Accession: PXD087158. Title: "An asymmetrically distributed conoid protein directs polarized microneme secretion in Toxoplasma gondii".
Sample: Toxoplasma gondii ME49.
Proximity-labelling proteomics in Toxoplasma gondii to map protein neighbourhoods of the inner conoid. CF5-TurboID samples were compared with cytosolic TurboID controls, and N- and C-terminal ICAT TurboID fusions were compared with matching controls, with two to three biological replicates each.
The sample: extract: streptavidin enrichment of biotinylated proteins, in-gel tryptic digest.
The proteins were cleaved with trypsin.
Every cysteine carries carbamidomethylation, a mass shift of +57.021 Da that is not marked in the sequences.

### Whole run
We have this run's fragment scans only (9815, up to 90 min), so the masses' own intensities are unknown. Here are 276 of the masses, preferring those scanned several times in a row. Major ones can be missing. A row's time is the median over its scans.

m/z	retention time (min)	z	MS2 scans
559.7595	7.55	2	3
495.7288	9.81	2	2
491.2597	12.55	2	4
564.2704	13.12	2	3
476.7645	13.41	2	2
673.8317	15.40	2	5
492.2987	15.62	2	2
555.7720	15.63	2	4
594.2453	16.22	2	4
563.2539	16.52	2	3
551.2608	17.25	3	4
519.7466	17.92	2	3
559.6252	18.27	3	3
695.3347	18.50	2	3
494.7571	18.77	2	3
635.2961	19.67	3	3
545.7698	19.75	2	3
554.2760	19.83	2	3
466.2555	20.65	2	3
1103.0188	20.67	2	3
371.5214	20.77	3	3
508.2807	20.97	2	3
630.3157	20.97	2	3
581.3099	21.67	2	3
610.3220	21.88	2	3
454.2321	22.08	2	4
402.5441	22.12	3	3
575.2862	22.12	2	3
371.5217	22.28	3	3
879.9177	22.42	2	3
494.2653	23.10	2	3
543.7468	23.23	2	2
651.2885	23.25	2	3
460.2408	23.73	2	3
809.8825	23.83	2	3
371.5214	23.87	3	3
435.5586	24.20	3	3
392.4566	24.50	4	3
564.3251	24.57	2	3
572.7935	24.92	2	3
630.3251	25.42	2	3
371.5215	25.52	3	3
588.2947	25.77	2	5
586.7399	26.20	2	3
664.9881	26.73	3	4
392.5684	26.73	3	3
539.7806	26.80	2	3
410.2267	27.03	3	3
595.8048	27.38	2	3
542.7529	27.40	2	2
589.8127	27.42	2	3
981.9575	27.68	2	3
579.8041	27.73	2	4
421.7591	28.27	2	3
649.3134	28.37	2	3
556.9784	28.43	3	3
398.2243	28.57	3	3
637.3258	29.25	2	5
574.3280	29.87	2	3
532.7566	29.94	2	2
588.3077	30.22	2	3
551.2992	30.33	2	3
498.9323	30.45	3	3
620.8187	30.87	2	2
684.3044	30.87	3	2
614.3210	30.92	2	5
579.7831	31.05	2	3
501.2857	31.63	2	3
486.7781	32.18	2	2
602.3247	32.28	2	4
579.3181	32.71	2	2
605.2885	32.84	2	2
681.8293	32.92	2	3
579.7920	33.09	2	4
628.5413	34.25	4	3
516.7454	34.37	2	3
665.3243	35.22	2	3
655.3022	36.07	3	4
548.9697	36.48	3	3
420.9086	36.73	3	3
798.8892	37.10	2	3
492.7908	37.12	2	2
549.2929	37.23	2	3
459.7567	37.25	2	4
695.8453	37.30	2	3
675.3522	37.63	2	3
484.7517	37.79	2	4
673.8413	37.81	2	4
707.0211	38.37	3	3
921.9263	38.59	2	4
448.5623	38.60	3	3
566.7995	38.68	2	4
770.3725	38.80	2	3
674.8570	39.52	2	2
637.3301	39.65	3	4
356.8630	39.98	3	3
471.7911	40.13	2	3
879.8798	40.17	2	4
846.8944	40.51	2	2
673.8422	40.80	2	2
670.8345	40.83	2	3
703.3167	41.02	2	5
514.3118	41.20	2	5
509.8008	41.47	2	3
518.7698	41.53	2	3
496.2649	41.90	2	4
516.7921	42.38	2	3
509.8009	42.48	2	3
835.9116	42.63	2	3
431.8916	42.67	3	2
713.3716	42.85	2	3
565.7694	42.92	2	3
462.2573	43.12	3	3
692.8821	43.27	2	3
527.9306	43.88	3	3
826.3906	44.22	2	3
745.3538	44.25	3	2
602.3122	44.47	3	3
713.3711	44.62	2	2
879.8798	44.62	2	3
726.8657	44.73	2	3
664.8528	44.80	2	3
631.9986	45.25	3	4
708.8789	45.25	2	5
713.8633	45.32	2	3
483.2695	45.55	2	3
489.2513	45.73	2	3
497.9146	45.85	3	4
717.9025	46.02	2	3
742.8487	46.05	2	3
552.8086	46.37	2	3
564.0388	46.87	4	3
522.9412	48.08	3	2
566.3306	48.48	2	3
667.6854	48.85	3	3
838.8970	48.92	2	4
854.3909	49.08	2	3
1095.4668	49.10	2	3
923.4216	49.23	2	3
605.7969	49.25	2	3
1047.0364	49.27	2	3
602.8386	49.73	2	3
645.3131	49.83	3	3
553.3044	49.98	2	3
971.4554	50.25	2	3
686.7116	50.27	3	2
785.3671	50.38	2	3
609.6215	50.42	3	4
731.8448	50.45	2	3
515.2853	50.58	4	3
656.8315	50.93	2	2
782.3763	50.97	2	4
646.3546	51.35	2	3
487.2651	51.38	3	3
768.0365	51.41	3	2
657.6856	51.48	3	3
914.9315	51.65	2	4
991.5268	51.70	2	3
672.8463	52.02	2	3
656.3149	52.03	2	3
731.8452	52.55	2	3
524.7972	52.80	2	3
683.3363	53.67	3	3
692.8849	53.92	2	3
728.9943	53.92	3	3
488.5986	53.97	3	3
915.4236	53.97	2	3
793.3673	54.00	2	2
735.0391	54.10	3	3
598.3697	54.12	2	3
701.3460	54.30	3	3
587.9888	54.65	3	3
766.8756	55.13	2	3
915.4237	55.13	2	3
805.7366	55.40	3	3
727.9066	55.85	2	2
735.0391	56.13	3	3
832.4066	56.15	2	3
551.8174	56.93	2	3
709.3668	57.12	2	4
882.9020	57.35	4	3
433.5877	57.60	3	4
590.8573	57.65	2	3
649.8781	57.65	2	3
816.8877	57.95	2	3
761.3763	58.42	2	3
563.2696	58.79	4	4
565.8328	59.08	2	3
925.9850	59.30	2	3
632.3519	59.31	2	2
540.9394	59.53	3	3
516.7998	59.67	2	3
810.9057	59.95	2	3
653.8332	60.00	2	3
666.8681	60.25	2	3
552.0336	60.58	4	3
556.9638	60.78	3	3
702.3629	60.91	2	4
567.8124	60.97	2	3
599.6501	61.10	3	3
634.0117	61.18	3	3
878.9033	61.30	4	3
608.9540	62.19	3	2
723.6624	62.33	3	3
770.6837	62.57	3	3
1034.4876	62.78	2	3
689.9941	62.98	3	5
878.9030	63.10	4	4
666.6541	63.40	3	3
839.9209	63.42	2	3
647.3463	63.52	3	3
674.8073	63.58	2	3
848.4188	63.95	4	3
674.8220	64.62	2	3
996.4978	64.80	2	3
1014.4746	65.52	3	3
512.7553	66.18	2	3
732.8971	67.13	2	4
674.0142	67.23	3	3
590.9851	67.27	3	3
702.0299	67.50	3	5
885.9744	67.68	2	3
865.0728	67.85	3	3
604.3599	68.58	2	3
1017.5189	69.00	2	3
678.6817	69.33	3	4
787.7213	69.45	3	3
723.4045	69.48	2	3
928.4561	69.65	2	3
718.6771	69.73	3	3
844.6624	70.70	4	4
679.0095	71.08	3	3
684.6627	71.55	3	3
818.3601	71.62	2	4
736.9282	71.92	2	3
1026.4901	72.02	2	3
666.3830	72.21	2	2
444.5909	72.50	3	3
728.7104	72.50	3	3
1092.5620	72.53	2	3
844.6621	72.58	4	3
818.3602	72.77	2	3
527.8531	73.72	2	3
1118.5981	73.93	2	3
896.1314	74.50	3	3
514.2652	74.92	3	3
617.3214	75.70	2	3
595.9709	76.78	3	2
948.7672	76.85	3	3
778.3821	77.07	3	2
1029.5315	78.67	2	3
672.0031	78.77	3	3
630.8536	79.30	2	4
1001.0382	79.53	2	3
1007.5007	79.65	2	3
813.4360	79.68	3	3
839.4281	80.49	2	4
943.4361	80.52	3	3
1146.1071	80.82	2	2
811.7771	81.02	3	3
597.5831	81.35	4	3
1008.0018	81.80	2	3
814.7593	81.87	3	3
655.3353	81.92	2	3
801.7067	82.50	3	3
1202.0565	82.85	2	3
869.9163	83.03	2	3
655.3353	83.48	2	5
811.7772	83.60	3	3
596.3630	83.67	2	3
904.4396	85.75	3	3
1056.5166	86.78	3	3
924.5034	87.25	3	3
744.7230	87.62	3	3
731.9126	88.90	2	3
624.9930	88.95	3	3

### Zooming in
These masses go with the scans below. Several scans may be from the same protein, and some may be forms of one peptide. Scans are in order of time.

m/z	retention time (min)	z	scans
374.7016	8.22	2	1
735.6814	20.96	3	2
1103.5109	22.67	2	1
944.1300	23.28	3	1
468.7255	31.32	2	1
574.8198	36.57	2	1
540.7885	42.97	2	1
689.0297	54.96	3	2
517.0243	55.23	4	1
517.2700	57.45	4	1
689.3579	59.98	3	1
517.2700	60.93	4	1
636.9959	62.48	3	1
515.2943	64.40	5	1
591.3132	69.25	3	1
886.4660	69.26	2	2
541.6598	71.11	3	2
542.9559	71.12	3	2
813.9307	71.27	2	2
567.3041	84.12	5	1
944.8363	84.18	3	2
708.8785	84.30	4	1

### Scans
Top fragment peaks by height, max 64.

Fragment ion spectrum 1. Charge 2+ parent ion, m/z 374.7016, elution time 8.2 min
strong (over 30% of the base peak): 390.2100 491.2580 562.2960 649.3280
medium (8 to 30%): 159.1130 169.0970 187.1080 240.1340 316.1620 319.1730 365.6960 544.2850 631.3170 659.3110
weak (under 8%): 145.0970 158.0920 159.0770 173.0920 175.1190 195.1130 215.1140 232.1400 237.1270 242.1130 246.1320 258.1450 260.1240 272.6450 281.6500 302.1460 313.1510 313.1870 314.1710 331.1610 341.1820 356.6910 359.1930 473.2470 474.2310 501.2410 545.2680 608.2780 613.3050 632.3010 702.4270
Identified fragments: 562.2960 (y6) | 649.3280 (y7) | 491.2580 (y5) | 390.2100 (y4) | 159.1130 (a2) | 187.1080 (b2) | 631.3170 (y7-H2O) | 169.0970 (b2-H2O) | 319.1730 (y3) | 240.1340 (b3-H2O) | 316.1620 (y7-H2O++) | 544.2850 (y6-H2O) | 365.6960 (p-H2O++) | 272.6450 (y6-H2O++) | 173.0920 (int AT) | 237.1270 (y5-H2O++) | 159.0770 (int SA) | 145.0970 (int AT-CO) | 232.1400 (y2) | 246.1320 (y5++) | 473.2470 (y5-H2O) | 242.1130 (int SAT-H2O) | 175.1190 (y1) | 260.1240 (int SAT) | 341.1820 (b4-H2O) | 258.1450 (b3) | 302.1460 (y3-NH3) | 359.1930 (b4) | 281.6500 (y6++) | 331.1610 (int SATA) | 545.2680 (y6-NH3) | 215.1140 (y2-NH3) | 632.3010 (y7-NH3) | 158.0920 (y1-NH3) | 474.2310 (y5-NH3)
ID: VSATASGR [0.99]
From: Acetyl-CoA carboxylase ACC1 (TGRH88_000360, A0A7J6KFZ0)

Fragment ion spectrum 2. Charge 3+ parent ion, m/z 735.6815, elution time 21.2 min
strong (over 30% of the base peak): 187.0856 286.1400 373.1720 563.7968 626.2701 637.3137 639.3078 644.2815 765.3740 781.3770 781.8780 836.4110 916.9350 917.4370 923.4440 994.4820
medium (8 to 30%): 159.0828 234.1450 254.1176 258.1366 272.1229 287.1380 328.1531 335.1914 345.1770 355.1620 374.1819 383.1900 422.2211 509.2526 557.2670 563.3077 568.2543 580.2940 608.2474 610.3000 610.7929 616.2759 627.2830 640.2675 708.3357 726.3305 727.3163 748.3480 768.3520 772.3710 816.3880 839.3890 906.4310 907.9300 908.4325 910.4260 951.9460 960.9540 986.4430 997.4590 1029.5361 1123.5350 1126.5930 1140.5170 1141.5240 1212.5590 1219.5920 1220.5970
Identified fragments: 637.3137 (y7) | 923.4440 (y10) | 781.8780 (y18++ M+1) | 373.1720 (b4) | 917.4370 (y21++ M+1) | 781.3770 (y18++) | 286.1400 (b3) | 765.3740 (y8) | 836.4110 (y9) | 994.4820 (y11) | 916.9350 (y21++) | 748.3480 (y8-NH3) | 374.1819 (y8-H2O++) | 772.3710 (y18-H2O++) | 509.2526 (y5) | 580.2940 (y6) | 422.2211 (y4) | 610.3000 (y14++) | 355.1620 (b4-H2O) | 345.1770 (a4) | 234.1450 (y2) | 335.1914 (y3) | 1220.5970 (y14 M+1) | 383.1900 (y8++) | 1219.5920 (y14) | 272.1229 (int SPS) | 1141.5240 (b13 M+1) | 986.4430 (b11) | 951.9460 (y22-NH3++) | 907.9300 (y21-H2O++) | 1140.5170 (b13)
ID: GEVSPSSPSTGPGAASAQGASSTSK [0.99]
From: Acetyl-CoA carboxylase ACC1 (TGRH88_000360, A0A7J6KFZ0)

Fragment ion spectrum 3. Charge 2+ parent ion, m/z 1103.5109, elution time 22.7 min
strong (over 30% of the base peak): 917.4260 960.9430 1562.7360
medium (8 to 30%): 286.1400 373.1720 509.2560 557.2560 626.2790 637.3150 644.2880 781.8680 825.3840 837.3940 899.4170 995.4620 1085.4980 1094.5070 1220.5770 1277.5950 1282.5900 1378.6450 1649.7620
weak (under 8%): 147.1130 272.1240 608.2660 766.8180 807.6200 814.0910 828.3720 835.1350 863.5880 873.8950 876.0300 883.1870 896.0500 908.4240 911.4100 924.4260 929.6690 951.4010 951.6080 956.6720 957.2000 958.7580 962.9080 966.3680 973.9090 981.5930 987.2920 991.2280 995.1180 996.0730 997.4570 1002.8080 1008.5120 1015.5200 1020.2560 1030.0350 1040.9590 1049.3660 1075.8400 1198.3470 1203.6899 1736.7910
Relative to scan 2, the neutral mass is about 0.98 Da heavier. Shared peaks include that scan's b3, b4, y5 and y7. Shifted by that mass, divided by the ion's charge: that scan's y9 to 837.3940, y10 to 924.4260, y11 to 995.4620, y14 to 1220.5770, y18++ to 781.8680.
Identified fragments: 917.4260 (y21++) | 1562.7360 (y18) | 960.9430 (y22++) | 1094.5070 (p-H2O++) | 781.8680 (y18++) | 1277.5950 (y15) | 825.3840 (y19++) | 626.2790 (b7-H2O) | 644.2880 (b7) | 637.3150 (y7) | 1220.5770 (y14) | 1649.7620 (y19) | 1378.6450 (y16) | 995.4620 (y11) | 837.3940 (y9) | 557.2560 (b6) | 509.2560 (y5) | 373.1720 (b4) | 1282.5900 (b15) | 286.1400 (b3) | 908.4240 (y21-H2O++) | 924.4260 (y10) | 1736.7910 (y20) | 828.3720 (b9) | 147.1130 (y1) | 272.1240 (int SPS) | 911.4100 (b10-H2O)
ID: GEVSPSSPSTGPGAASAQ[Deamidated]GASSTSK [0.98]
From: Acetyl-CoA carboxylase ACC1 (TGRH88_000360, A0A7J6KFZ0)

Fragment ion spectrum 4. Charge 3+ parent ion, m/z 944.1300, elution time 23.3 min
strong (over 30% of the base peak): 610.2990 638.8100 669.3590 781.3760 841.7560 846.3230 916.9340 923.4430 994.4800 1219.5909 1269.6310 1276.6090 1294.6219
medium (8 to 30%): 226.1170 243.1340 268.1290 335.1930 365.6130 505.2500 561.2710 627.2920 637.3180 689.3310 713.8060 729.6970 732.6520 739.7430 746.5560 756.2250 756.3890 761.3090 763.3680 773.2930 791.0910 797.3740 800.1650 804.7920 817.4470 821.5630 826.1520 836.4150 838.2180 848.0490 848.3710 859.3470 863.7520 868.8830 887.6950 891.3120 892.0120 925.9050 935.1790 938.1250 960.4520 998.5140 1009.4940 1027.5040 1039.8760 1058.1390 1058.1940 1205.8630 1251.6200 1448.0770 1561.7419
Relative to scan 2, this peptide measures about 625.35 Da heavier. Recurring here: scan 2's y7, y9, y10, y11, y14, y14++, y18++ and y21++. Shifted by that mass: that scan's b4 to 998.5140 (b10 here).
Identified fragments: 781.3760 (y18++) | 994.4800 (y11) | 1219.5909 (y14) | 610.2990 (y14++) | 1269.6310 (b13) | 923.4430 (y10) | 638.8100 (y15++) | 1276.6090 (y15) | 1294.6219 (y29++) | 916.9340 (y21++) | 1561.7419 (y18) | 836.4150 (y9) | 998.5140 (b10) | 243.1340 (b2) | 938.1250 (p-H2O+++) | 1251.6200 (b13-H2O) | 689.3310 (y16++) | 960.4520 (y22++) | 226.1170 (int PGA) | 335.1930 (y3) | 637.3180 (y7)
ID: LEPSAKGEVSPSSPSTGPGAASAQGASSTSK [0.90]
From: Acetyl-CoA carboxylase ACC1 (TGRH88_000360, A0A7J6KFZ0)

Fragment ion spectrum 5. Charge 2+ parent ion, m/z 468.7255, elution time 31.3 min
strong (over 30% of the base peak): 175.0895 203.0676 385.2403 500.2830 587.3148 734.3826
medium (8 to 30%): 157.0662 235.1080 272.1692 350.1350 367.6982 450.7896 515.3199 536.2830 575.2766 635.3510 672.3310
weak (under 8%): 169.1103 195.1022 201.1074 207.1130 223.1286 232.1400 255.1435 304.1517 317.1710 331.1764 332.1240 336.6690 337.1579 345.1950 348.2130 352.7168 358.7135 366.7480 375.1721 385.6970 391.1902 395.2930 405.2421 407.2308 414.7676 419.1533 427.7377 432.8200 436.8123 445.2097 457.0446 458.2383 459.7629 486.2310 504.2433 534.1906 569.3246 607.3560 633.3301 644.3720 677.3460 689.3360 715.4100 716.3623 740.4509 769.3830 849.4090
Identified fragments: 587.3148 (y5) | 734.3826 (y6) | 500.2830 (y4) | 203.0676 (b2) | 272.1692 (y2) | 235.1080 (int FS) | 367.6982 (y6++) | 350.1350 (b3) | 849.4090 (y7) | 207.1130 (int FS-CO) | 255.1435 (y2-NH3) | 332.1240 (b3-H2O) | 419.1533 (b4-H2O)
ID: SDFSDLPR [0.99]
From: Acetyl-CoA carboxylase ACC1 (TGRH88_000360, A0A7J6KFZ0)

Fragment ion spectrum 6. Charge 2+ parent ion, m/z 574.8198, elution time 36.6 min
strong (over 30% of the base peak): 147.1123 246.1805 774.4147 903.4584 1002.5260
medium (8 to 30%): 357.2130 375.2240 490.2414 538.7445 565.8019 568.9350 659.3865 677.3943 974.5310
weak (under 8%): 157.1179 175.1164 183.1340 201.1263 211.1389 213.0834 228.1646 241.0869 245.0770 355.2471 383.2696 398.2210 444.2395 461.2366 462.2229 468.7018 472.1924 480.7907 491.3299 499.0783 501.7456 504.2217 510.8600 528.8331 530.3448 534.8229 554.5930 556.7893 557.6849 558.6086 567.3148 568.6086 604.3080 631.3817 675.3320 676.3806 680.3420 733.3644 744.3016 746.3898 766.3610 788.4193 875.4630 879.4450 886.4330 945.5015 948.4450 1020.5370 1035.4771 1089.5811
Identified fragments: 903.4584 (b7) | 246.1805 (y2) | 774.4147 (b6) | 147.1123 (y1) | 1002.5260 (b8) | 375.2240 (y3) | 659.3865 (b5) | 974.5310 (a8) | 357.2130 (y3-H2O) | 530.3448 (b4) | 766.3610 (y6) | 875.4630 (a7) | 886.4330 (b7-NH3) | 879.4450 (y7) | 245.0770 (int EN[Deamidated])
ID: RLIFEN[Deamidated]EVK [0.99]
From: Acetyl-CoA carboxylase ACC1 (TGRH88_000360, A0A7J6KFZ0)

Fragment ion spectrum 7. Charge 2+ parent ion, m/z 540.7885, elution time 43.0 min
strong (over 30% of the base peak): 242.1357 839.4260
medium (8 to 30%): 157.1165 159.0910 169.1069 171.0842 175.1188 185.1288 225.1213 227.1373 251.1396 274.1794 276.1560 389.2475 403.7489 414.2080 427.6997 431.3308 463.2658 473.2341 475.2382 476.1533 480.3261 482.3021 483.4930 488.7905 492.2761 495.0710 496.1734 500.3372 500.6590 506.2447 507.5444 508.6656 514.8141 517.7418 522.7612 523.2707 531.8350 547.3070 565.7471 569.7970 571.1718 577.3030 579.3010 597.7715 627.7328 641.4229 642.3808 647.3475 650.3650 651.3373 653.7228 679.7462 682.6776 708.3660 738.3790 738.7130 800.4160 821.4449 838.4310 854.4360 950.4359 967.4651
Identified fragments: 839.4260 (y7) | 175.1188 (y1) | 225.1213 (b2-NH3) | 475.2382 (y8-H2O++) | 738.3790 (y6) | 967.4651 (y8) | 389.2475 (y3) | 577.3030 (b5) | 651.3373 (y5)
ID: LQTSFDLTR [0.99]
From: Acetyl-CoA carboxylase ACC1 (TGRH88_000360, A0A7J6KFZ0)

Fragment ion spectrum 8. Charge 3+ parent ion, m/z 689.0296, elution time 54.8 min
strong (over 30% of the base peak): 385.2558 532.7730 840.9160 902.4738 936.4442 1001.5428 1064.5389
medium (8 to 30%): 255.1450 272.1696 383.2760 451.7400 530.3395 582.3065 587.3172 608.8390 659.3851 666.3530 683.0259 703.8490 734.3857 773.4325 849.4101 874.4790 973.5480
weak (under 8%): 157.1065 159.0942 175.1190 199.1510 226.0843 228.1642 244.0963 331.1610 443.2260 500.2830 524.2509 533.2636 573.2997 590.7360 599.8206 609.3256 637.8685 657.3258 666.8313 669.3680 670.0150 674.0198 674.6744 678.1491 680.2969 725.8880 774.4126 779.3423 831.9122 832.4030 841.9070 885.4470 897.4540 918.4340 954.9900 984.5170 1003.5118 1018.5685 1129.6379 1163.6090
Relative to scan 5, the neutral mass is about 1128.63 Da heavier. The peaks in common include that scan's y2, y4, y5, y6 and y7.
Identified fragments: 936.4442 (y8) | 902.4738 (b7) | 1001.5428 (b8) | 1064.5389 (y9) | 385.2558 (y3) | 840.9160 (b14++) | 532.7730 (y9++) | 734.3857 (y6) | 849.4101 (y7) | 683.0259 (p-H2O+++) | 659.3851 (b5) | 773.4325 (b6) | 666.3530 (b11++) | 582.3065 (y10++) | 587.3172 (y5) | 608.8390 (b10++) | 973.5480 (a8) | 874.4790 (a7) | 451.7400 (b7++) | 383.2760 (b3) | 703.8490 (y12++) | 272.1696 (y2) | 255.1450 (y2-NH3) | 1163.6090 (y10) | 831.9122 (b14-H2O++) | 175.1190 (y1) | 954.9900 (y16++) | 500.2830 (y4) | 1129.6379 (b9) | 918.4340 (y8-H2O) | 832.4030 (b14-NH3++) | 984.5170 (b8-NH3) | 573.2997 (y10-H2O++) | 443.2260 (b7-NH3++) | 885.4470 (b7-NH3) | 897.4540 (b15++) | 841.9070 (y14++) | 331.1610 (int KSD)
ID: RLIFENEVKSDFSDLPR [0.99]
From: Acetyl-CoA carboxylase ACC1 (TGRH88_000360, A0A7J6KFZ0)

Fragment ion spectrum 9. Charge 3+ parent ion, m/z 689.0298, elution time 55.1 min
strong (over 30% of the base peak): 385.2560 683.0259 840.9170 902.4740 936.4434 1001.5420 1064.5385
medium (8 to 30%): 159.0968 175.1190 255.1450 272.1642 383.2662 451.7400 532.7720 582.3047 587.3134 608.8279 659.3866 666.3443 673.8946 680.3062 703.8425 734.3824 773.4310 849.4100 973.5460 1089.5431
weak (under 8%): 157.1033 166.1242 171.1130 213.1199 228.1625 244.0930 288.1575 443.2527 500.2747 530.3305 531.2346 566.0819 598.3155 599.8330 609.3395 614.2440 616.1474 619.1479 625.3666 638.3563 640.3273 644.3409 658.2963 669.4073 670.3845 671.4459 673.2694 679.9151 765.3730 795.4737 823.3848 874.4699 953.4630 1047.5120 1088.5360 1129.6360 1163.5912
Same precursor as scan 8 and at about the same time. Shared peaks include scan 8's y5, y6, y7, y8, y9, y9++, y10++ and y12++.
Identified fragments: 936.4434 (y8) | 902.4740 (b7) | 1001.5420 (b8) | 1064.5385 (y9) | 683.0259 (p-H2O+++) | 840.9170 (b14++) | 385.2560 (y3) | 532.7720 (y9++) | 666.3443 (b11++) | 734.3824 (y6) | 849.4100 (y7) | 582.3047 (y10++) | 773.4310 (b6) | 659.3866 (b5) | 587.3134 (y5) | 175.1190 (y1) | 451.7400 (b7++) | 703.8425 (y12++) | 973.5460 (a8) | 255.1450 (y2-NH3) | 244.0930 (int EN) | 1047.5120 (y9-NH3) | 599.8330 (b10-H2O++) | 1129.6360 (b9)
ID: RLIFENEVKSDFSDLPR [0.99]
From: Acetyl-CoA carboxylase ACC1 (TGRH88_000360, A0A7J6KFZ0)

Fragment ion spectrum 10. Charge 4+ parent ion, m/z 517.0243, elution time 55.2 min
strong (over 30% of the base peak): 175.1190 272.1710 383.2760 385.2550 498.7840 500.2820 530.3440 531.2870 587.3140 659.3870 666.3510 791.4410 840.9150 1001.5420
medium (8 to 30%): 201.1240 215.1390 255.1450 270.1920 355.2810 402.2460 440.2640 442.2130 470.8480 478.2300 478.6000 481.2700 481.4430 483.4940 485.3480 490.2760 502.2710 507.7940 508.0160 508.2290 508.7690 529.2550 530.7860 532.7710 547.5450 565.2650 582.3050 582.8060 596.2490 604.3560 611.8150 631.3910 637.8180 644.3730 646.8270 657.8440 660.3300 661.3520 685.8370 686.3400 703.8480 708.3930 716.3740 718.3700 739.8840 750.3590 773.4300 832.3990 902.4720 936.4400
Same neutral mass as scan 9, at another charge and at about the same time. Recurring here: that scan's b14++, y1, y3, y5, y8, y9++, y10++ and y12++.
Identified fragments: 500.2820 (y4) | 272.1710 (y2) | 666.3510 (b11++) | 587.3140 (y5) | 530.3440 (b4) | 383.2760 (b3) | 385.2550 (y3) | 175.1190 (y1) | 840.9150 (b14++) | 659.3870 (b5) | 1001.5420 (b8) | 902.4720 (b7) | 773.4300 (b6) | 532.7710 (y9++) | 703.8480 (y12++) | 646.8270 (y11++) | 582.8060 (y10++ M+1) | 739.8840 (b12++) | 936.4400 (y8) | 478.2300 (int KSDF) | 582.3050 (y10++) | 355.2810 (a3) | 637.8180 (y11-H2O++) | 631.3910 (a5) | 716.3740 (y6-H2O) | 270.1920 (b2) | 255.1450 (y2-NH3)
ID: RLIFENEVKSDFSDLPR [0.99]
From: Acetyl-CoA carboxylase ACC1 (TGRH88_000360, A0A7J6KFZ0)

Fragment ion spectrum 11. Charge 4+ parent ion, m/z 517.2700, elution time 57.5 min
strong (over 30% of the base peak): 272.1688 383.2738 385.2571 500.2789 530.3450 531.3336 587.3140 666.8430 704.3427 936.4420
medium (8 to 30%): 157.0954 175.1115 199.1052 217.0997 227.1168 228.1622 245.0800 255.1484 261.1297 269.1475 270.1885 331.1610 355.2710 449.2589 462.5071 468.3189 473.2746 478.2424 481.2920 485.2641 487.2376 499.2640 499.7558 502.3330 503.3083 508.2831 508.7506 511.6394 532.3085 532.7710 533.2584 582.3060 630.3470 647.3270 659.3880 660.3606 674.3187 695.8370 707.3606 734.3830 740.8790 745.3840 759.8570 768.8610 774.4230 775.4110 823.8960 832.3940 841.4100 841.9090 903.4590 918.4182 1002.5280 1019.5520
Against scan 10, the neutral mass is about 0.98 Da heavier. Shared peaks include that scan's b5, y2, y3, y4, y5, y8, y9++ and y10++. Moved by the same mass, divided by the ion's charge: that scan's b6 to 774.4230, b7 to 903.4590, b8 to 1002.5280, b11++ to 666.8430, b14++ to 841.4100.
Identified fragments: 530.3450 (b4) | 383.2738 (b3) | 272.1688 (y2) | 500.2789 (y4) | 385.2571 (y3) | 587.3140 (y5) | 666.8430 (b11++) | 704.3427 (y12++) | 936.4420 (y8) | 841.9090 (b14++ M+1) | 659.3880 (b5) | 903.4590 (b7) | 841.4100 (b14++) | 532.7710 (y9++) | 774.4230 (b6) | 1002.5280 (b8) | 255.1484 (y2-NH3) | 270.1885 (b2) | 759.8570 (y13-H2O++) | 582.3060 (y10++) | 832.3940 (y7-NH3) | 768.8610 (y13++) | 695.8370 (y12-NH3++) | 734.3830 (y6) | 478.2424 (y16++++) | 331.1610 (int KSD) | 918.4182 (y8-H2O)
ID: RLIFEN[Deamidated]EVKSDFSDLPR [0.99]
From: Acetyl-CoA carboxylase ACC1 (TGRH88_000360, A0A7J6KFZ0)

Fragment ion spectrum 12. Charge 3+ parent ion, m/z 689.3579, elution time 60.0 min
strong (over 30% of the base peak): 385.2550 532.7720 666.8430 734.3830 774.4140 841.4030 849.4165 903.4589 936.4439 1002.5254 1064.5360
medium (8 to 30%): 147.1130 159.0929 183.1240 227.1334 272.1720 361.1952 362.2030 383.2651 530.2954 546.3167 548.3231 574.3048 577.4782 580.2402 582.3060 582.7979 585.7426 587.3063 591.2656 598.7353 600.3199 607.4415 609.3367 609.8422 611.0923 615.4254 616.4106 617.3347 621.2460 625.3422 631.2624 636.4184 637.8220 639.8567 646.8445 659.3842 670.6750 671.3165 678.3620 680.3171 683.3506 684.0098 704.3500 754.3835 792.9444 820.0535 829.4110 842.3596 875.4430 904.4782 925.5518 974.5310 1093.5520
The same neutral mass as scan 11, at another charge, but 3 min later. Shared peaks include that scan's b11++, b14++, y2, y3, y6, y8, y9++ and y10++.
Identified fragments: 936.4439 (y8) | 903.4589 (b7) | 1002.5254 (b8) | 841.4030 (b14++) | 385.2550 (y3) | 1064.5360 (y9) | 734.3830 (y6) | 849.4165 (y7) | 774.4140 (b6) | 532.7720 (y9++) | 666.8430 (b11++) | 683.3506 (p-H2O+++) | 659.3842 (b5) | 582.3060 (y10++) | 974.5310 (a8) | 272.1720 (y2) | 609.8422 (b10++ M+1) | 637.8220 (y11-H2O++) | 600.3199 (b10-H2O++) | 609.3367 (b10++)
ID: RLIFEN[Deamidated]EVKSDFSDLPR [0.99]
From: Acetyl-CoA carboxylase ACC1 (TGRH88_000360, A0A7J6KFZ0)

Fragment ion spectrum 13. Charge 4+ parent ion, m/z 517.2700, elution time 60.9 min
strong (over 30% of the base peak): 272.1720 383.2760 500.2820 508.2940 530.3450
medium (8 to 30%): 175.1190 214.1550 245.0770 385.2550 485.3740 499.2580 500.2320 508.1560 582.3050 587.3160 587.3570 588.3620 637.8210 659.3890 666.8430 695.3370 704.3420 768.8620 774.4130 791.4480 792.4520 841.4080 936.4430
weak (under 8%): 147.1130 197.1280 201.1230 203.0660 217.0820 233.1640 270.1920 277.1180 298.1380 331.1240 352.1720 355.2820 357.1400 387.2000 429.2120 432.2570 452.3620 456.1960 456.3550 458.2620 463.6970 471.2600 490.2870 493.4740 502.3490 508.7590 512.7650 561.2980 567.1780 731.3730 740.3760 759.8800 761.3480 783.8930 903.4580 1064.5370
The same precursor as scan 11, but 3 min later. Recurring here: that scan's y2, y3, y4, y5, y8, y10++, y12++ and y13++.
Identified fragments: 383.2760 (b3) | 530.3450 (b4) | 500.2820 (y4) | 272.1720 (y2) | 666.8430 (b11++) | 704.3420 (y12++) | 385.2550 (y3) | 936.4430 (y8) | 175.1190 (y1) | 841.4080 (b14++) | 768.8620 (y13++) | 659.3890 (b5) | 582.3050 (y10++) | 245.0770 (int EN[Deamidated]) | 695.3370 (y12-H2O++) | 774.4130 (b6) | 587.3160 (y5) | 637.8210 (y11-H2O++) | 740.3760 (b12++) | 270.1920 (b2) | 903.4580 (b7) | 512.7650 (p-H2O++++) | 277.1180 (int FE) | 1064.5370 (y9) | 502.3490 (a4) | 783.8930 (b13++) | 731.3730 (b12-H2O++) | 355.2820 (a3) | 217.0820 (int EN[Deamidated]-CO) | 203.0660 (int SD)
ID: RLIFEN[Deamidated]EVKSDFSDLPR [0.99]
From: Acetyl-CoA carboxylase ACC1 (TGRH88_000360, A0A7J6KFZ0)

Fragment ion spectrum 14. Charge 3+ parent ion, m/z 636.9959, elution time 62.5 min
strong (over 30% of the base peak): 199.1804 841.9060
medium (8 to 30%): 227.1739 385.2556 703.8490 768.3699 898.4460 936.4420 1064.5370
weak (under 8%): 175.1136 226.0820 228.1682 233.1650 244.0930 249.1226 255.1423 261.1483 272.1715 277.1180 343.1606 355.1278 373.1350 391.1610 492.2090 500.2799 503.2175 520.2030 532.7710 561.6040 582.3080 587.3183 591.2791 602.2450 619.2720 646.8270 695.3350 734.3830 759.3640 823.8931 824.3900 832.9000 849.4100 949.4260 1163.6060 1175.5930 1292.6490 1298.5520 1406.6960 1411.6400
Relative to scan 8, this peptide measures about 156.10 Da lighter. The peaks in common include scan 8's y7, y8, y9, y9++, y10, y10++, y12++ and y14++. Moved by the same mass: that scan's b3 to 227.1739 (b2 here).
Identified fragments: 841.9060 (y14++) | 199.1804 (a2) | 936.4420 (y8) | 768.3699 (y13++) | 227.1739 (b2) | 703.8490 (y12++) | 1064.5370 (y9) | 898.4460 (y15++) | 385.2556 (y3) | 734.3830 (y6) | 520.2030 (int FENE) | 587.3183 (y5) | 1163.6060 (y10) | 759.3640 (y13-H2O++) | 849.4100 (y7) | 272.1715 (y2) | 249.1226 (int FE-CO) | 832.9000 (y14-H2O++) | 277.1180 (int FE) | 582.3080 (y10++) | 244.0930 (int EN) | 343.1606 (int NEV) | 500.2799 (y4) | 391.1610 (int FEN) | 373.1350 (int ENE) | 532.7710 (y9++) | 255.1423 (y2-NH3) | 695.3350 (y12-NH3++) | 1406.6960 (y12) | 355.1278 (int ENE-H2O) | 561.6040 (y14+++) | 1292.6490 (y11) | 226.0820 (int EN-H2O) | 1175.5930 (b10) | 646.8270 (y11++)
ID: LIFENEVKSDFSDLPR [0.99]
From: Acetyl-CoA carboxylase ACC1 (TGRH88_000360, A0A7J6KFZ0)

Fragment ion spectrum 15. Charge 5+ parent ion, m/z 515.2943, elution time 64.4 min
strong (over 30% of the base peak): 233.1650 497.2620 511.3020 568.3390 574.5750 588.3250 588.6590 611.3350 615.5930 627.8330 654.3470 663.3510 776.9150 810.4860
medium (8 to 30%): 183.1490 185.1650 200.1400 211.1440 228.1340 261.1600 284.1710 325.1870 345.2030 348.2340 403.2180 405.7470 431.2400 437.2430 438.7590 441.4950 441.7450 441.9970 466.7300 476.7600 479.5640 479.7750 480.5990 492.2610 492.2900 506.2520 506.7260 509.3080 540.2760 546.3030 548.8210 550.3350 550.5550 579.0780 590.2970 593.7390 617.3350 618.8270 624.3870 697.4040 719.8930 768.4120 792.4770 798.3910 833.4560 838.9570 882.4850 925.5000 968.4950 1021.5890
Identified fragments: 663.3510 (y12++) | 511.3020 (b4) | 776.9150 (y14++) | 233.1650 (a2) | 627.8330 (y11++) | 654.3470 (y12-H2O++) | 588.3250 (y16+++) | 810.4860 (b7) | 405.7470 (b7++) | 719.8930 (y13++) | 200.1400 (int AK) | 617.3350 (y17+++) | 284.1710 (y2) | 624.3870 (b5) | 618.8270 (y11-H2O++) | 925.5000 (y17++) | 833.4560 (y15++) | 228.1340 (int LN) | 261.1600 (b2) | 792.4770 (b7-H2O) | 798.3910 (y6) | 183.1490 (int PL-CO) | 211.1440 (int PL) | 325.1870 (int PLN) | 431.2400 (y3) | 968.4950 (y8) | 509.3080 (int PLNLA)
ID: LFLHIVSPLNLASAKAVTEHFHK [0.99]
From: Acetyl-CoA carboxylase ACC1 (TGRH88_000360, A0A7J6KFZ0)

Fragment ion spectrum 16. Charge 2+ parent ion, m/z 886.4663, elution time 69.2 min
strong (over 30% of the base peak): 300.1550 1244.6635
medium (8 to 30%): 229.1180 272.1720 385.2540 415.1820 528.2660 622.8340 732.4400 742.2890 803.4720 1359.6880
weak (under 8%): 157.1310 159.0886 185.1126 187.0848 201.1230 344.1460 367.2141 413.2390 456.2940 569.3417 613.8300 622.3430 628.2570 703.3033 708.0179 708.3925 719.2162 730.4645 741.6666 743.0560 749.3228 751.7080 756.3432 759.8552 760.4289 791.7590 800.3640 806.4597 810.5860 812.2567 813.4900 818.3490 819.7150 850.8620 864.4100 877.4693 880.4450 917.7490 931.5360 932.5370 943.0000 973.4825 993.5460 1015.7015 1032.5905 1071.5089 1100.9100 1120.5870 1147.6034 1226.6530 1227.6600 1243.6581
Identified fragments: 1244.6635 (y11) | 300.1550 (b3) | 1359.6880 (y12) | 229.1180 (b2) | 622.8340 (y11++) | 272.1720 (y2) | 385.2540 (y3) | 528.2660 (b5) | 415.1820 (int DALD) | 803.4720 (y7) | 732.4400 (y6) | 613.8300 (y11-H2O++) | 456.2940 (y4) | 1032.5905 (y9) | 931.5360 (y8) | 201.1230 (a2) | 1147.6034 (y10) | 1227.6600 (y11-H2O M+1) | 1226.6530 (y11-H2O) | 413.2390 (b4)
ID: LDALDPN[Deamidated]TQAYLALPR [0.99]
From: Acetyl-CoA carboxylase ACC1 (TGRH88_000360, A0A7J6KFZ0)

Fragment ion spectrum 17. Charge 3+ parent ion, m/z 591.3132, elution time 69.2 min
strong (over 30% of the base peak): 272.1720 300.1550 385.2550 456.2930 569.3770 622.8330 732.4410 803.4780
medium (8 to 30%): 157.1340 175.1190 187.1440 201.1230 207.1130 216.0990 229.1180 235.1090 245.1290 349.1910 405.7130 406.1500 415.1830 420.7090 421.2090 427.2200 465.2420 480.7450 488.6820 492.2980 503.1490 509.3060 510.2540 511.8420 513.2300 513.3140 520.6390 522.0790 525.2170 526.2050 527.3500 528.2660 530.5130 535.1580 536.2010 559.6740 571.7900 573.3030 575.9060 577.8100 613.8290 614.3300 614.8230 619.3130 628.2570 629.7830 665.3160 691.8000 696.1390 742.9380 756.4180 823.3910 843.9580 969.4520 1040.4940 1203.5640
Same neutral mass as scan 16, at another charge and at about the same time. The peaks in common include scan 16's b3, b5, y2, y3, y4, y6, y7 and y11++.
Identified fragments: 456.2930 (y4) | 569.3770 (y5) | 732.4410 (y6) | 272.1720 (y2) | 803.4780 (y7) | 300.1550 (b3) | 385.2550 (y3) | 622.8330 (y11++) | 229.1180 (b2) | 528.2660 (b5) | 614.3300 (y11-H2O++ M+1) | 1203.5640 (b11) | 613.8290 (y11-H2O++) | 513.2300 (int PN[Deamidated]TQA) | 415.1830 (int DALD) | 969.4520 (b9) | 175.1190 (y1) | 207.1130 (int AY-CO) | 510.2540 (b5-H2O) | 823.3910 (b8-H2O) | 235.1090 (int AY) | 1040.4940 (b10) | 201.1230 (a2)
ID: LDALDPN[Deamidated]TQAYLALPR [0.80]; else LDALDPNTQ[Deamidated]AYLALPR [0.15]
From: Acetyl-CoA carboxylase ACC1 (TGRH88_000360, A0A7J6KFZ0)

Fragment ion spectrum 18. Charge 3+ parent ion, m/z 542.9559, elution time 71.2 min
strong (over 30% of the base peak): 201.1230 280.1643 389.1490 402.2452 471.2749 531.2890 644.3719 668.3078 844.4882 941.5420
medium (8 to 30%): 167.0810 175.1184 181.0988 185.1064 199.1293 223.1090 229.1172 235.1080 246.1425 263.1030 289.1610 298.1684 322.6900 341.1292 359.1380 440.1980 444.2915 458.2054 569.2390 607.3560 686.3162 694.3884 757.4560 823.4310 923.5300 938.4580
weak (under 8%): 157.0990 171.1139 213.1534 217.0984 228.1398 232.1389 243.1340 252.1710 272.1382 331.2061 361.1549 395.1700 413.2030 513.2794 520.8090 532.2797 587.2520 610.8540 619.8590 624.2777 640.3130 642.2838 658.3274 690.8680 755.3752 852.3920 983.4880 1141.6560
Identified fragments: 531.2890 (y4) | 644.3719 (y5) | 941.5420 (y8) | 471.2749 (y8++) | 201.1230 (a2) | 389.1490 (b3) | 844.4882 (y7) | 402.2452 (y3) | 668.3078 (b6-H2O) | 686.3162 (b6) | 757.4560 (y6) | 923.5300 (y8-H2O) | 229.1172 (b2) | 341.1292 (int CPT-H2O) | 175.1184 (y1) | 289.1610 (y2) | 569.2390 (b5-H2O) | 359.1380 (int CPT) | 458.2054 (int CPTV) | 322.6900 (y5++) | 243.1340 (int IE) | 587.2520 (b5) | 520.8090 (y9++) | 272.1382 (y2-NH3) | 983.4880 (b9) | 361.1549 (a3) | 852.3920 (b8-H2O) | 513.2794 (y4-H2O) | 610.8540 (y11-H2O++) | 658.3274 (a6) | 619.8590 (y11++) | 1141.6560 (y10) | 690.8680 (y12-H2O++)
ID: DLCPTVPSLIELNR [0.99]
From: Acetyl-CoA carboxylase ACC1 (TGRH88_000360, A0A7J6KFZ0)

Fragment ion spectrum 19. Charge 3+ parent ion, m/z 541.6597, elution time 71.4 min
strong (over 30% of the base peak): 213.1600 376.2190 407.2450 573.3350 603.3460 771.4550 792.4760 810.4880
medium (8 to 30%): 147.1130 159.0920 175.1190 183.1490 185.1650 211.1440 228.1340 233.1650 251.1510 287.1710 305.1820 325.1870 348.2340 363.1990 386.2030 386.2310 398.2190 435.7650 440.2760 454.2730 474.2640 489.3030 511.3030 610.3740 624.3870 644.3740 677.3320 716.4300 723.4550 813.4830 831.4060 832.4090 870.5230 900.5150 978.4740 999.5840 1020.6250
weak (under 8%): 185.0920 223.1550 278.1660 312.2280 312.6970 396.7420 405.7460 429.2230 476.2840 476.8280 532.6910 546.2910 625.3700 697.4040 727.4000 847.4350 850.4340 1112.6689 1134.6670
Against scan 15, this peptide measures about 949.48 Da lighter. Recurring here: scan 15's b4, b5, b7 and b7++.
Identified fragments: 603.3460 (y6) | 792.4760 (b7-H2O) | 213.1600 (int IV) | 810.4880 (b7) | 376.2190 (y4) | 407.2450 (y8++) | 624.3870 (b5) | 454.2730 (b8++) | 305.1820 (y3) | 813.4830 (y8) | 489.3030 (y5) | 183.1490 (int PL-CO) | 233.1650 (a2) | 185.1650 (int IV-CO) | 287.1710 (y3-H2O) | 511.3030 (b4) | 398.2190 (int FLH) | 900.5150 (y9) | 251.1510 (int LH) | 723.4550 (b6) | 716.4300 (y7) | 1020.6250 (b9) | 228.1340 (int LN) | 211.1440 (int PL) | 386.2030 (int NLAS) | 999.5840 (y10) | 147.1130 (y1) | 325.1870 (int PLN) | 223.1550 (int LH-CO) | 396.7420 (b7-H2O++) | 1134.6670 (b10) | 1112.6689 (y11) | 185.0920 (int SP) | 625.3700 (y12++) | 312.6970 (b5++) | 405.7460 (b7++)
ID: LFLHIVSPLNLASAK [0.99]
From: Acetyl-CoA carboxylase ACC1 (TGRH88_000360, A0A7J6KFZ0)

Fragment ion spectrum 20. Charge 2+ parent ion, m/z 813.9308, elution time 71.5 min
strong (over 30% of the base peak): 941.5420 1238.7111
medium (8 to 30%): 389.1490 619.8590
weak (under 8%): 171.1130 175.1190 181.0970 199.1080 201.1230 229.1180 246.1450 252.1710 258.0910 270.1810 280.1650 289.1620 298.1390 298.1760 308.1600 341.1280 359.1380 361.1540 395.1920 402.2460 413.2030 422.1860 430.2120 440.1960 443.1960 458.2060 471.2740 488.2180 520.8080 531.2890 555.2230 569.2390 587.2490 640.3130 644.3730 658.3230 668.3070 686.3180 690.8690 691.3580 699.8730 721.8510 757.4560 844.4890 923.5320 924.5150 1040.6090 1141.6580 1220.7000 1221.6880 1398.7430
The same neutral mass as scan 18, in a different charge state and at about the same time. The peaks in common include scan 18's y5, y6, y7, y8, y8++, y9++, y10 and y11++.
Identified fragments: 941.5420 (y8) | 1238.7111 (y11) | 389.1490 (b3) | 619.8590 (y11++) | 280.1650 (int PTV-H2O) | 1040.6090 (y9) | 201.1230 (a2) | 668.3070 (b6-H2O) | 229.1180 (b2) | 699.8730 (y12++) | 181.0970 (int PT-H2O) | 341.1280 (int CPT-H2O) | 531.2890 (y4) | 1141.6580 (y10) | 690.8690 (y12-H2O++) | 359.1380 (int CPT) | 458.2060 (int CPTV) | 298.1760 (int PTV) | 569.2390 (b5-H2O) | 471.2740 (y8++) | 199.1080 (int PT) | 686.3180 (b6) | 644.3730 (y5) | 361.1540 (a3) | 402.2460 (y3) | 844.4890 (y7) | 658.3230 (a6) | 520.8080 (y9++) | 1220.7000 (y11-H2O) | 1398.7430 (y12) | 289.1620 (y2) | 258.0910 (int CP) | 587.2490 (b5) | 923.5320 (y8-H2O) | 1221.6880 (y11-NH3) | 175.1190 (y1) | 757.4560 (y6) | 924.5150 (y8-NH3) | 691.3580 (y12-NH3++) | 171.1130 (int PT-CO)
ID: DLCPTVPSLIELNR [0.99]
From: Acetyl-CoA carboxylase ACC1 (TGRH88_000360, A0A7J6KFZ0)

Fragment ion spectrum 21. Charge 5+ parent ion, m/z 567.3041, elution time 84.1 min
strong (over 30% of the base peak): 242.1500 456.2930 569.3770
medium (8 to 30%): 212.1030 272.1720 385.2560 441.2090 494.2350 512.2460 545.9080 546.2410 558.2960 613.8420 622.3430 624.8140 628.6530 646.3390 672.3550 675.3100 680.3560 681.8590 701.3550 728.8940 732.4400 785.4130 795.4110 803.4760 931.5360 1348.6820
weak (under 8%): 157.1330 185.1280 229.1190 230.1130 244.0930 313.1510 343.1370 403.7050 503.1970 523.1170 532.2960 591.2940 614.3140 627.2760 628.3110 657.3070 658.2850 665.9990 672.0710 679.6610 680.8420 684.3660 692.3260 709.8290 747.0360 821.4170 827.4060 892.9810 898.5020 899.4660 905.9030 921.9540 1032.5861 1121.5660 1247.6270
Compared with scan 16, the neutral mass is about 1060.57 Da heavier. Recurring here: that scan's y2, y3, y4, y6, y7, y8 and y9.
Identified fragments: 456.2930 (y4) | 569.3770 (y5) | 242.1500 (b2) | 385.2560 (y3) | 272.1720 (y2) | 732.4400 (y6) | 622.3430 (y11++) | 672.3550 (b12-H2O++) | 803.4760 (y7) | 675.3100 (int PNTQAY) | 212.1030 (int PN) | 512.2460 (int PNTQA) | 931.5360 (y8) | 728.8940 (b13-H2O++) | 441.2090 (int PNTQ) | 795.4110 (b14++) | 313.1510 (int PNT) | 229.1190 (int DL) | 1032.5861 (y9) | 185.1280 (int AL) | 692.3260 (b6) | 230.1130 (int QT) | 157.1330 (int AL-CO)
ID: LQTSFDLTRLDALDPNTQAYLALPR [0.90]
From: Acetyl-CoA carboxylase ACC1 (TGRH88_000360, A0A7J6KFZ0)

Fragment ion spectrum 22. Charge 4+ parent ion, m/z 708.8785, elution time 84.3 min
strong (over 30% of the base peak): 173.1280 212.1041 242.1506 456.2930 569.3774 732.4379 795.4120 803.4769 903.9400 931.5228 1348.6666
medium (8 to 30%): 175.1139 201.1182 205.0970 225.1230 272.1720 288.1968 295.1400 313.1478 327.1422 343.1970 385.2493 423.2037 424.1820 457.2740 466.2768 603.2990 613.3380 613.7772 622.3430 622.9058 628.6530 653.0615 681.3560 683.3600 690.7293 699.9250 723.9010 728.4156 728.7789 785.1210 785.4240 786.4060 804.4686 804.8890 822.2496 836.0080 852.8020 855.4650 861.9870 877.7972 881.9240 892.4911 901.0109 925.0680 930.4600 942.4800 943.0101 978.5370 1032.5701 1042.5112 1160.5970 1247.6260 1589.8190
Same neutral mass as scan 21, in a different charge state and at about the same time. The peaks in common include that scan's b2, b14++, y2, y4, y5, y6, y7 and y11++.
Identified fragments: 803.4769 (y7) | 456.2930 (y4) | 732.4379 (y6) | 569.3774 (y5) | 242.1506 (b2) | 795.4120 (b14++) | 212.1041 (int PN) | 272.1720 (y2) | 786.4060 (b14-H2O++) | 313.1478 (int PNT) | 613.3380 (y11-H2O++) | 1042.5112 (b19-NH3++) | 622.3430 (y11++) | 1589.8190 (b14) | 225.1230 (b2-NH3) | 295.1400 (int PNT-H2O) | 681.3560 (b12++) | 343.1970 (b3) | 466.2768 (y8++) | 942.4800 (b17-H2O++)
ID: LQTSFDLTRLDALDPNTQAYLALPR [0.99]
From: Acetyl-CoA carboxylase ACC1 (TGRH88_000360, A0A7J6KFZ0)

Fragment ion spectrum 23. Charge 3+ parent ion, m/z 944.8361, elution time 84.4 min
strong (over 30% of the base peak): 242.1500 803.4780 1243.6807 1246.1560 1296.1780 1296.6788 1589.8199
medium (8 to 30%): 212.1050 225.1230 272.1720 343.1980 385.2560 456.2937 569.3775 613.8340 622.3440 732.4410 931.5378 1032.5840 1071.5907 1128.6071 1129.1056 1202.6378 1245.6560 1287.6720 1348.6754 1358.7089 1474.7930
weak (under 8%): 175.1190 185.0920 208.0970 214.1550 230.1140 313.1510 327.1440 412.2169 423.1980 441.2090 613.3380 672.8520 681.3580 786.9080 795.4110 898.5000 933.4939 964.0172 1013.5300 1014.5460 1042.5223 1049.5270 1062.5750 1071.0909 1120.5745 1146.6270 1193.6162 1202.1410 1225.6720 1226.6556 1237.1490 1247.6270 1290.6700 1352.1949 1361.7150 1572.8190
Same neutral mass as scan 22, at another charge and at about the same time. The peaks in common include scan 22's b14, b14++, y2, y4, y5, y6, y7 and y11++.
Identified fragments: 1296.6788 (y23++ M+1) | 1243.6807 (y11) | 242.1500 (b2) | 1589.8199 (b14) | 1296.1780 (y23++) | 1246.1560 (y22++ M+1) | 803.4780 (y7) | 622.3440 (y11++) | 732.4410 (y6) | 272.1720 (y2) | 456.2937 (y4) | 931.5378 (y8) | 1202.6378 (y21++ M+1) | 1287.6720 (y23-NH3++) | 1358.7089 (y12) | 1129.1056 (y20++ M+1) | 1032.5840 (y9) | 569.3775 (y5) | 225.1230 (b2-NH3) | 385.2560 (y3) | 613.8340 (y11-NH3++) | 1245.6560 (y22++) | 1474.7930 (b13) | 212.1050 (int PN) | 343.1980 (b3) | 1128.6071 (y20++) | 1071.5907 (y19++ M+1) | 1202.1410 (y21++) | 1014.5460 (y18++) | 613.3380 (y11-H2O++) | 1361.7150 (b12) | 313.1510 (int PNT) | 1146.6270 (y10) | 1226.6556 (y11-NH3) | 1071.0909 (y19++) | 1237.1490 (y22-NH3++) | 1290.6700 (b11) | 441.2090 (int PNTQ) | 1042.5223 (b19-NH3++) | 412.2169 (b4-H2O) | 681.3580 (b12++) | 1193.6162 (y21-NH3++) | 964.0172 (y17++) | 795.4110 (b14++) | 230.1140 (int QT) | 175.1190 (y1) | 1225.6720 (y11-H2O) | 214.1550 (a2)
ID: LQTSFDLTRLDALDPNTQAYLALPR [0.99]
From: Acetyl-CoA carboxylase ACC1 (TGRH88_000360, A0A7J6KFZ0)

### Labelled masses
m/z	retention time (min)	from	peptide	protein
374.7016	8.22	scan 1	VSATASGR	Acetyl-CoA carboxylase ACC1 (A0A7J6KFZ0)
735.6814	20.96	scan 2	GEVSPSSPSTGPGAASAQGASSTSK	Acetyl-CoA carboxylase ACC1 (A0A7J6KFZ0)
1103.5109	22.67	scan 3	GEVSPSSPSTGPGAASAQ[Deamidated]GASSTSK	Acetyl-CoA carboxylase ACC1 (A0A7J6KFZ0)
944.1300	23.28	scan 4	LEPSAKGEVSPSSPSTGPGAASAQGASSTSK	Acetyl-CoA carboxylase ACC1 (A0A7J6KFZ0)
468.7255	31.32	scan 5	SDFSDLPR	Acetyl-CoA carboxylase ACC1 (A0A7J6KFZ0)
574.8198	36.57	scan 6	RLIFEN[Deamidated]EVK	Acetyl-CoA carboxylase ACC1 (A0A7J6KFZ0)
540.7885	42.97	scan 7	LQTSFDLTR	Acetyl-CoA carboxylase ACC1 (A0A7J6KFZ0)
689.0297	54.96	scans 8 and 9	RLIFENEVKSDFSDLPR	Acetyl-CoA carboxylase ACC1 (A0A7J6KFZ0)
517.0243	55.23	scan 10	RLIFENEVKSDFSDLPR	Acetyl-CoA carboxylase ACC1 (A0A7J6KFZ0)
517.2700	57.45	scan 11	RLIFEN[Deamidated]EVKSDFSDLPR	Acetyl-CoA carboxylase ACC1 (A0A7J6KFZ0)
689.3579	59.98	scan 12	RLIFEN[Deamidated]EVKSDFSDLPR	Acetyl-CoA carboxylase ACC1 (A0A7J6KFZ0)
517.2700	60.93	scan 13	RLIFEN[Deamidated]EVKSDFSDLPR	Acetyl-CoA carboxylase ACC1 (A0A7J6KFZ0)
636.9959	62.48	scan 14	LIFENEVKSDFSDLPR	Acetyl-CoA carboxylase ACC1 (A0A7J6KFZ0)
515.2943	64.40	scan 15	LFLHIVSPLNLASAKAVTEHFHK	Acetyl-CoA carboxylase ACC1 (A0A7J6KFZ0)
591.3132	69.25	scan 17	LDALDPN[Deamidated]TQAYLALPR (site uncertain)	Acetyl-CoA carboxylase ACC1 (A0A7J6KFZ0)
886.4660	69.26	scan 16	LDALDPN[Deamidated]TQAYLALPR	Acetyl-CoA carboxylase ACC1 (A0A7J6KFZ0)
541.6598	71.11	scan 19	LFLHIVSPLNLASAK	Acetyl-CoA carboxylase ACC1 (A0A7J6KFZ0)
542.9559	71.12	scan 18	DLCPTVPSLIELNR	Acetyl-CoA carboxylase ACC1 (A0A7J6KFZ0)
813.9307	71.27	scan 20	DLCPTVPSLIELNR	Acetyl-CoA carboxylase ACC1 (A0A7J6KFZ0)
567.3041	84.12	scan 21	LQTSFDLTRLDALDPNTQAYLALPR	Acetyl-CoA carboxylase ACC1 (A0A7J6KFZ0)
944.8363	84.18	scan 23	LQTSFDLTRLDALDPNTQAYLALPR	Acetyl-CoA carboxylase ACC1 (A0A7J6KFZ0)
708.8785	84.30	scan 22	LQTSFDLTRLDALDPNTQAYLALPR	Acetyl-CoA carboxylase ACC1 (A0A7J6KFZ0)

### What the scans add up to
- Scans 1, 2, 3, 4, 5, 6, 7, 8, 9, 10, 11, 12, 13, 14, 15, 16, 17, 18, 19, 20, 21, 22 and 23: 13 peptides of Acetyl-CoA carboxylase ACC1 (TGRH88_000360, A0A7J6KFZ0). These scans cover residues 1476-1545, 1561-1577 and 1595-1625 of its 2600 residues.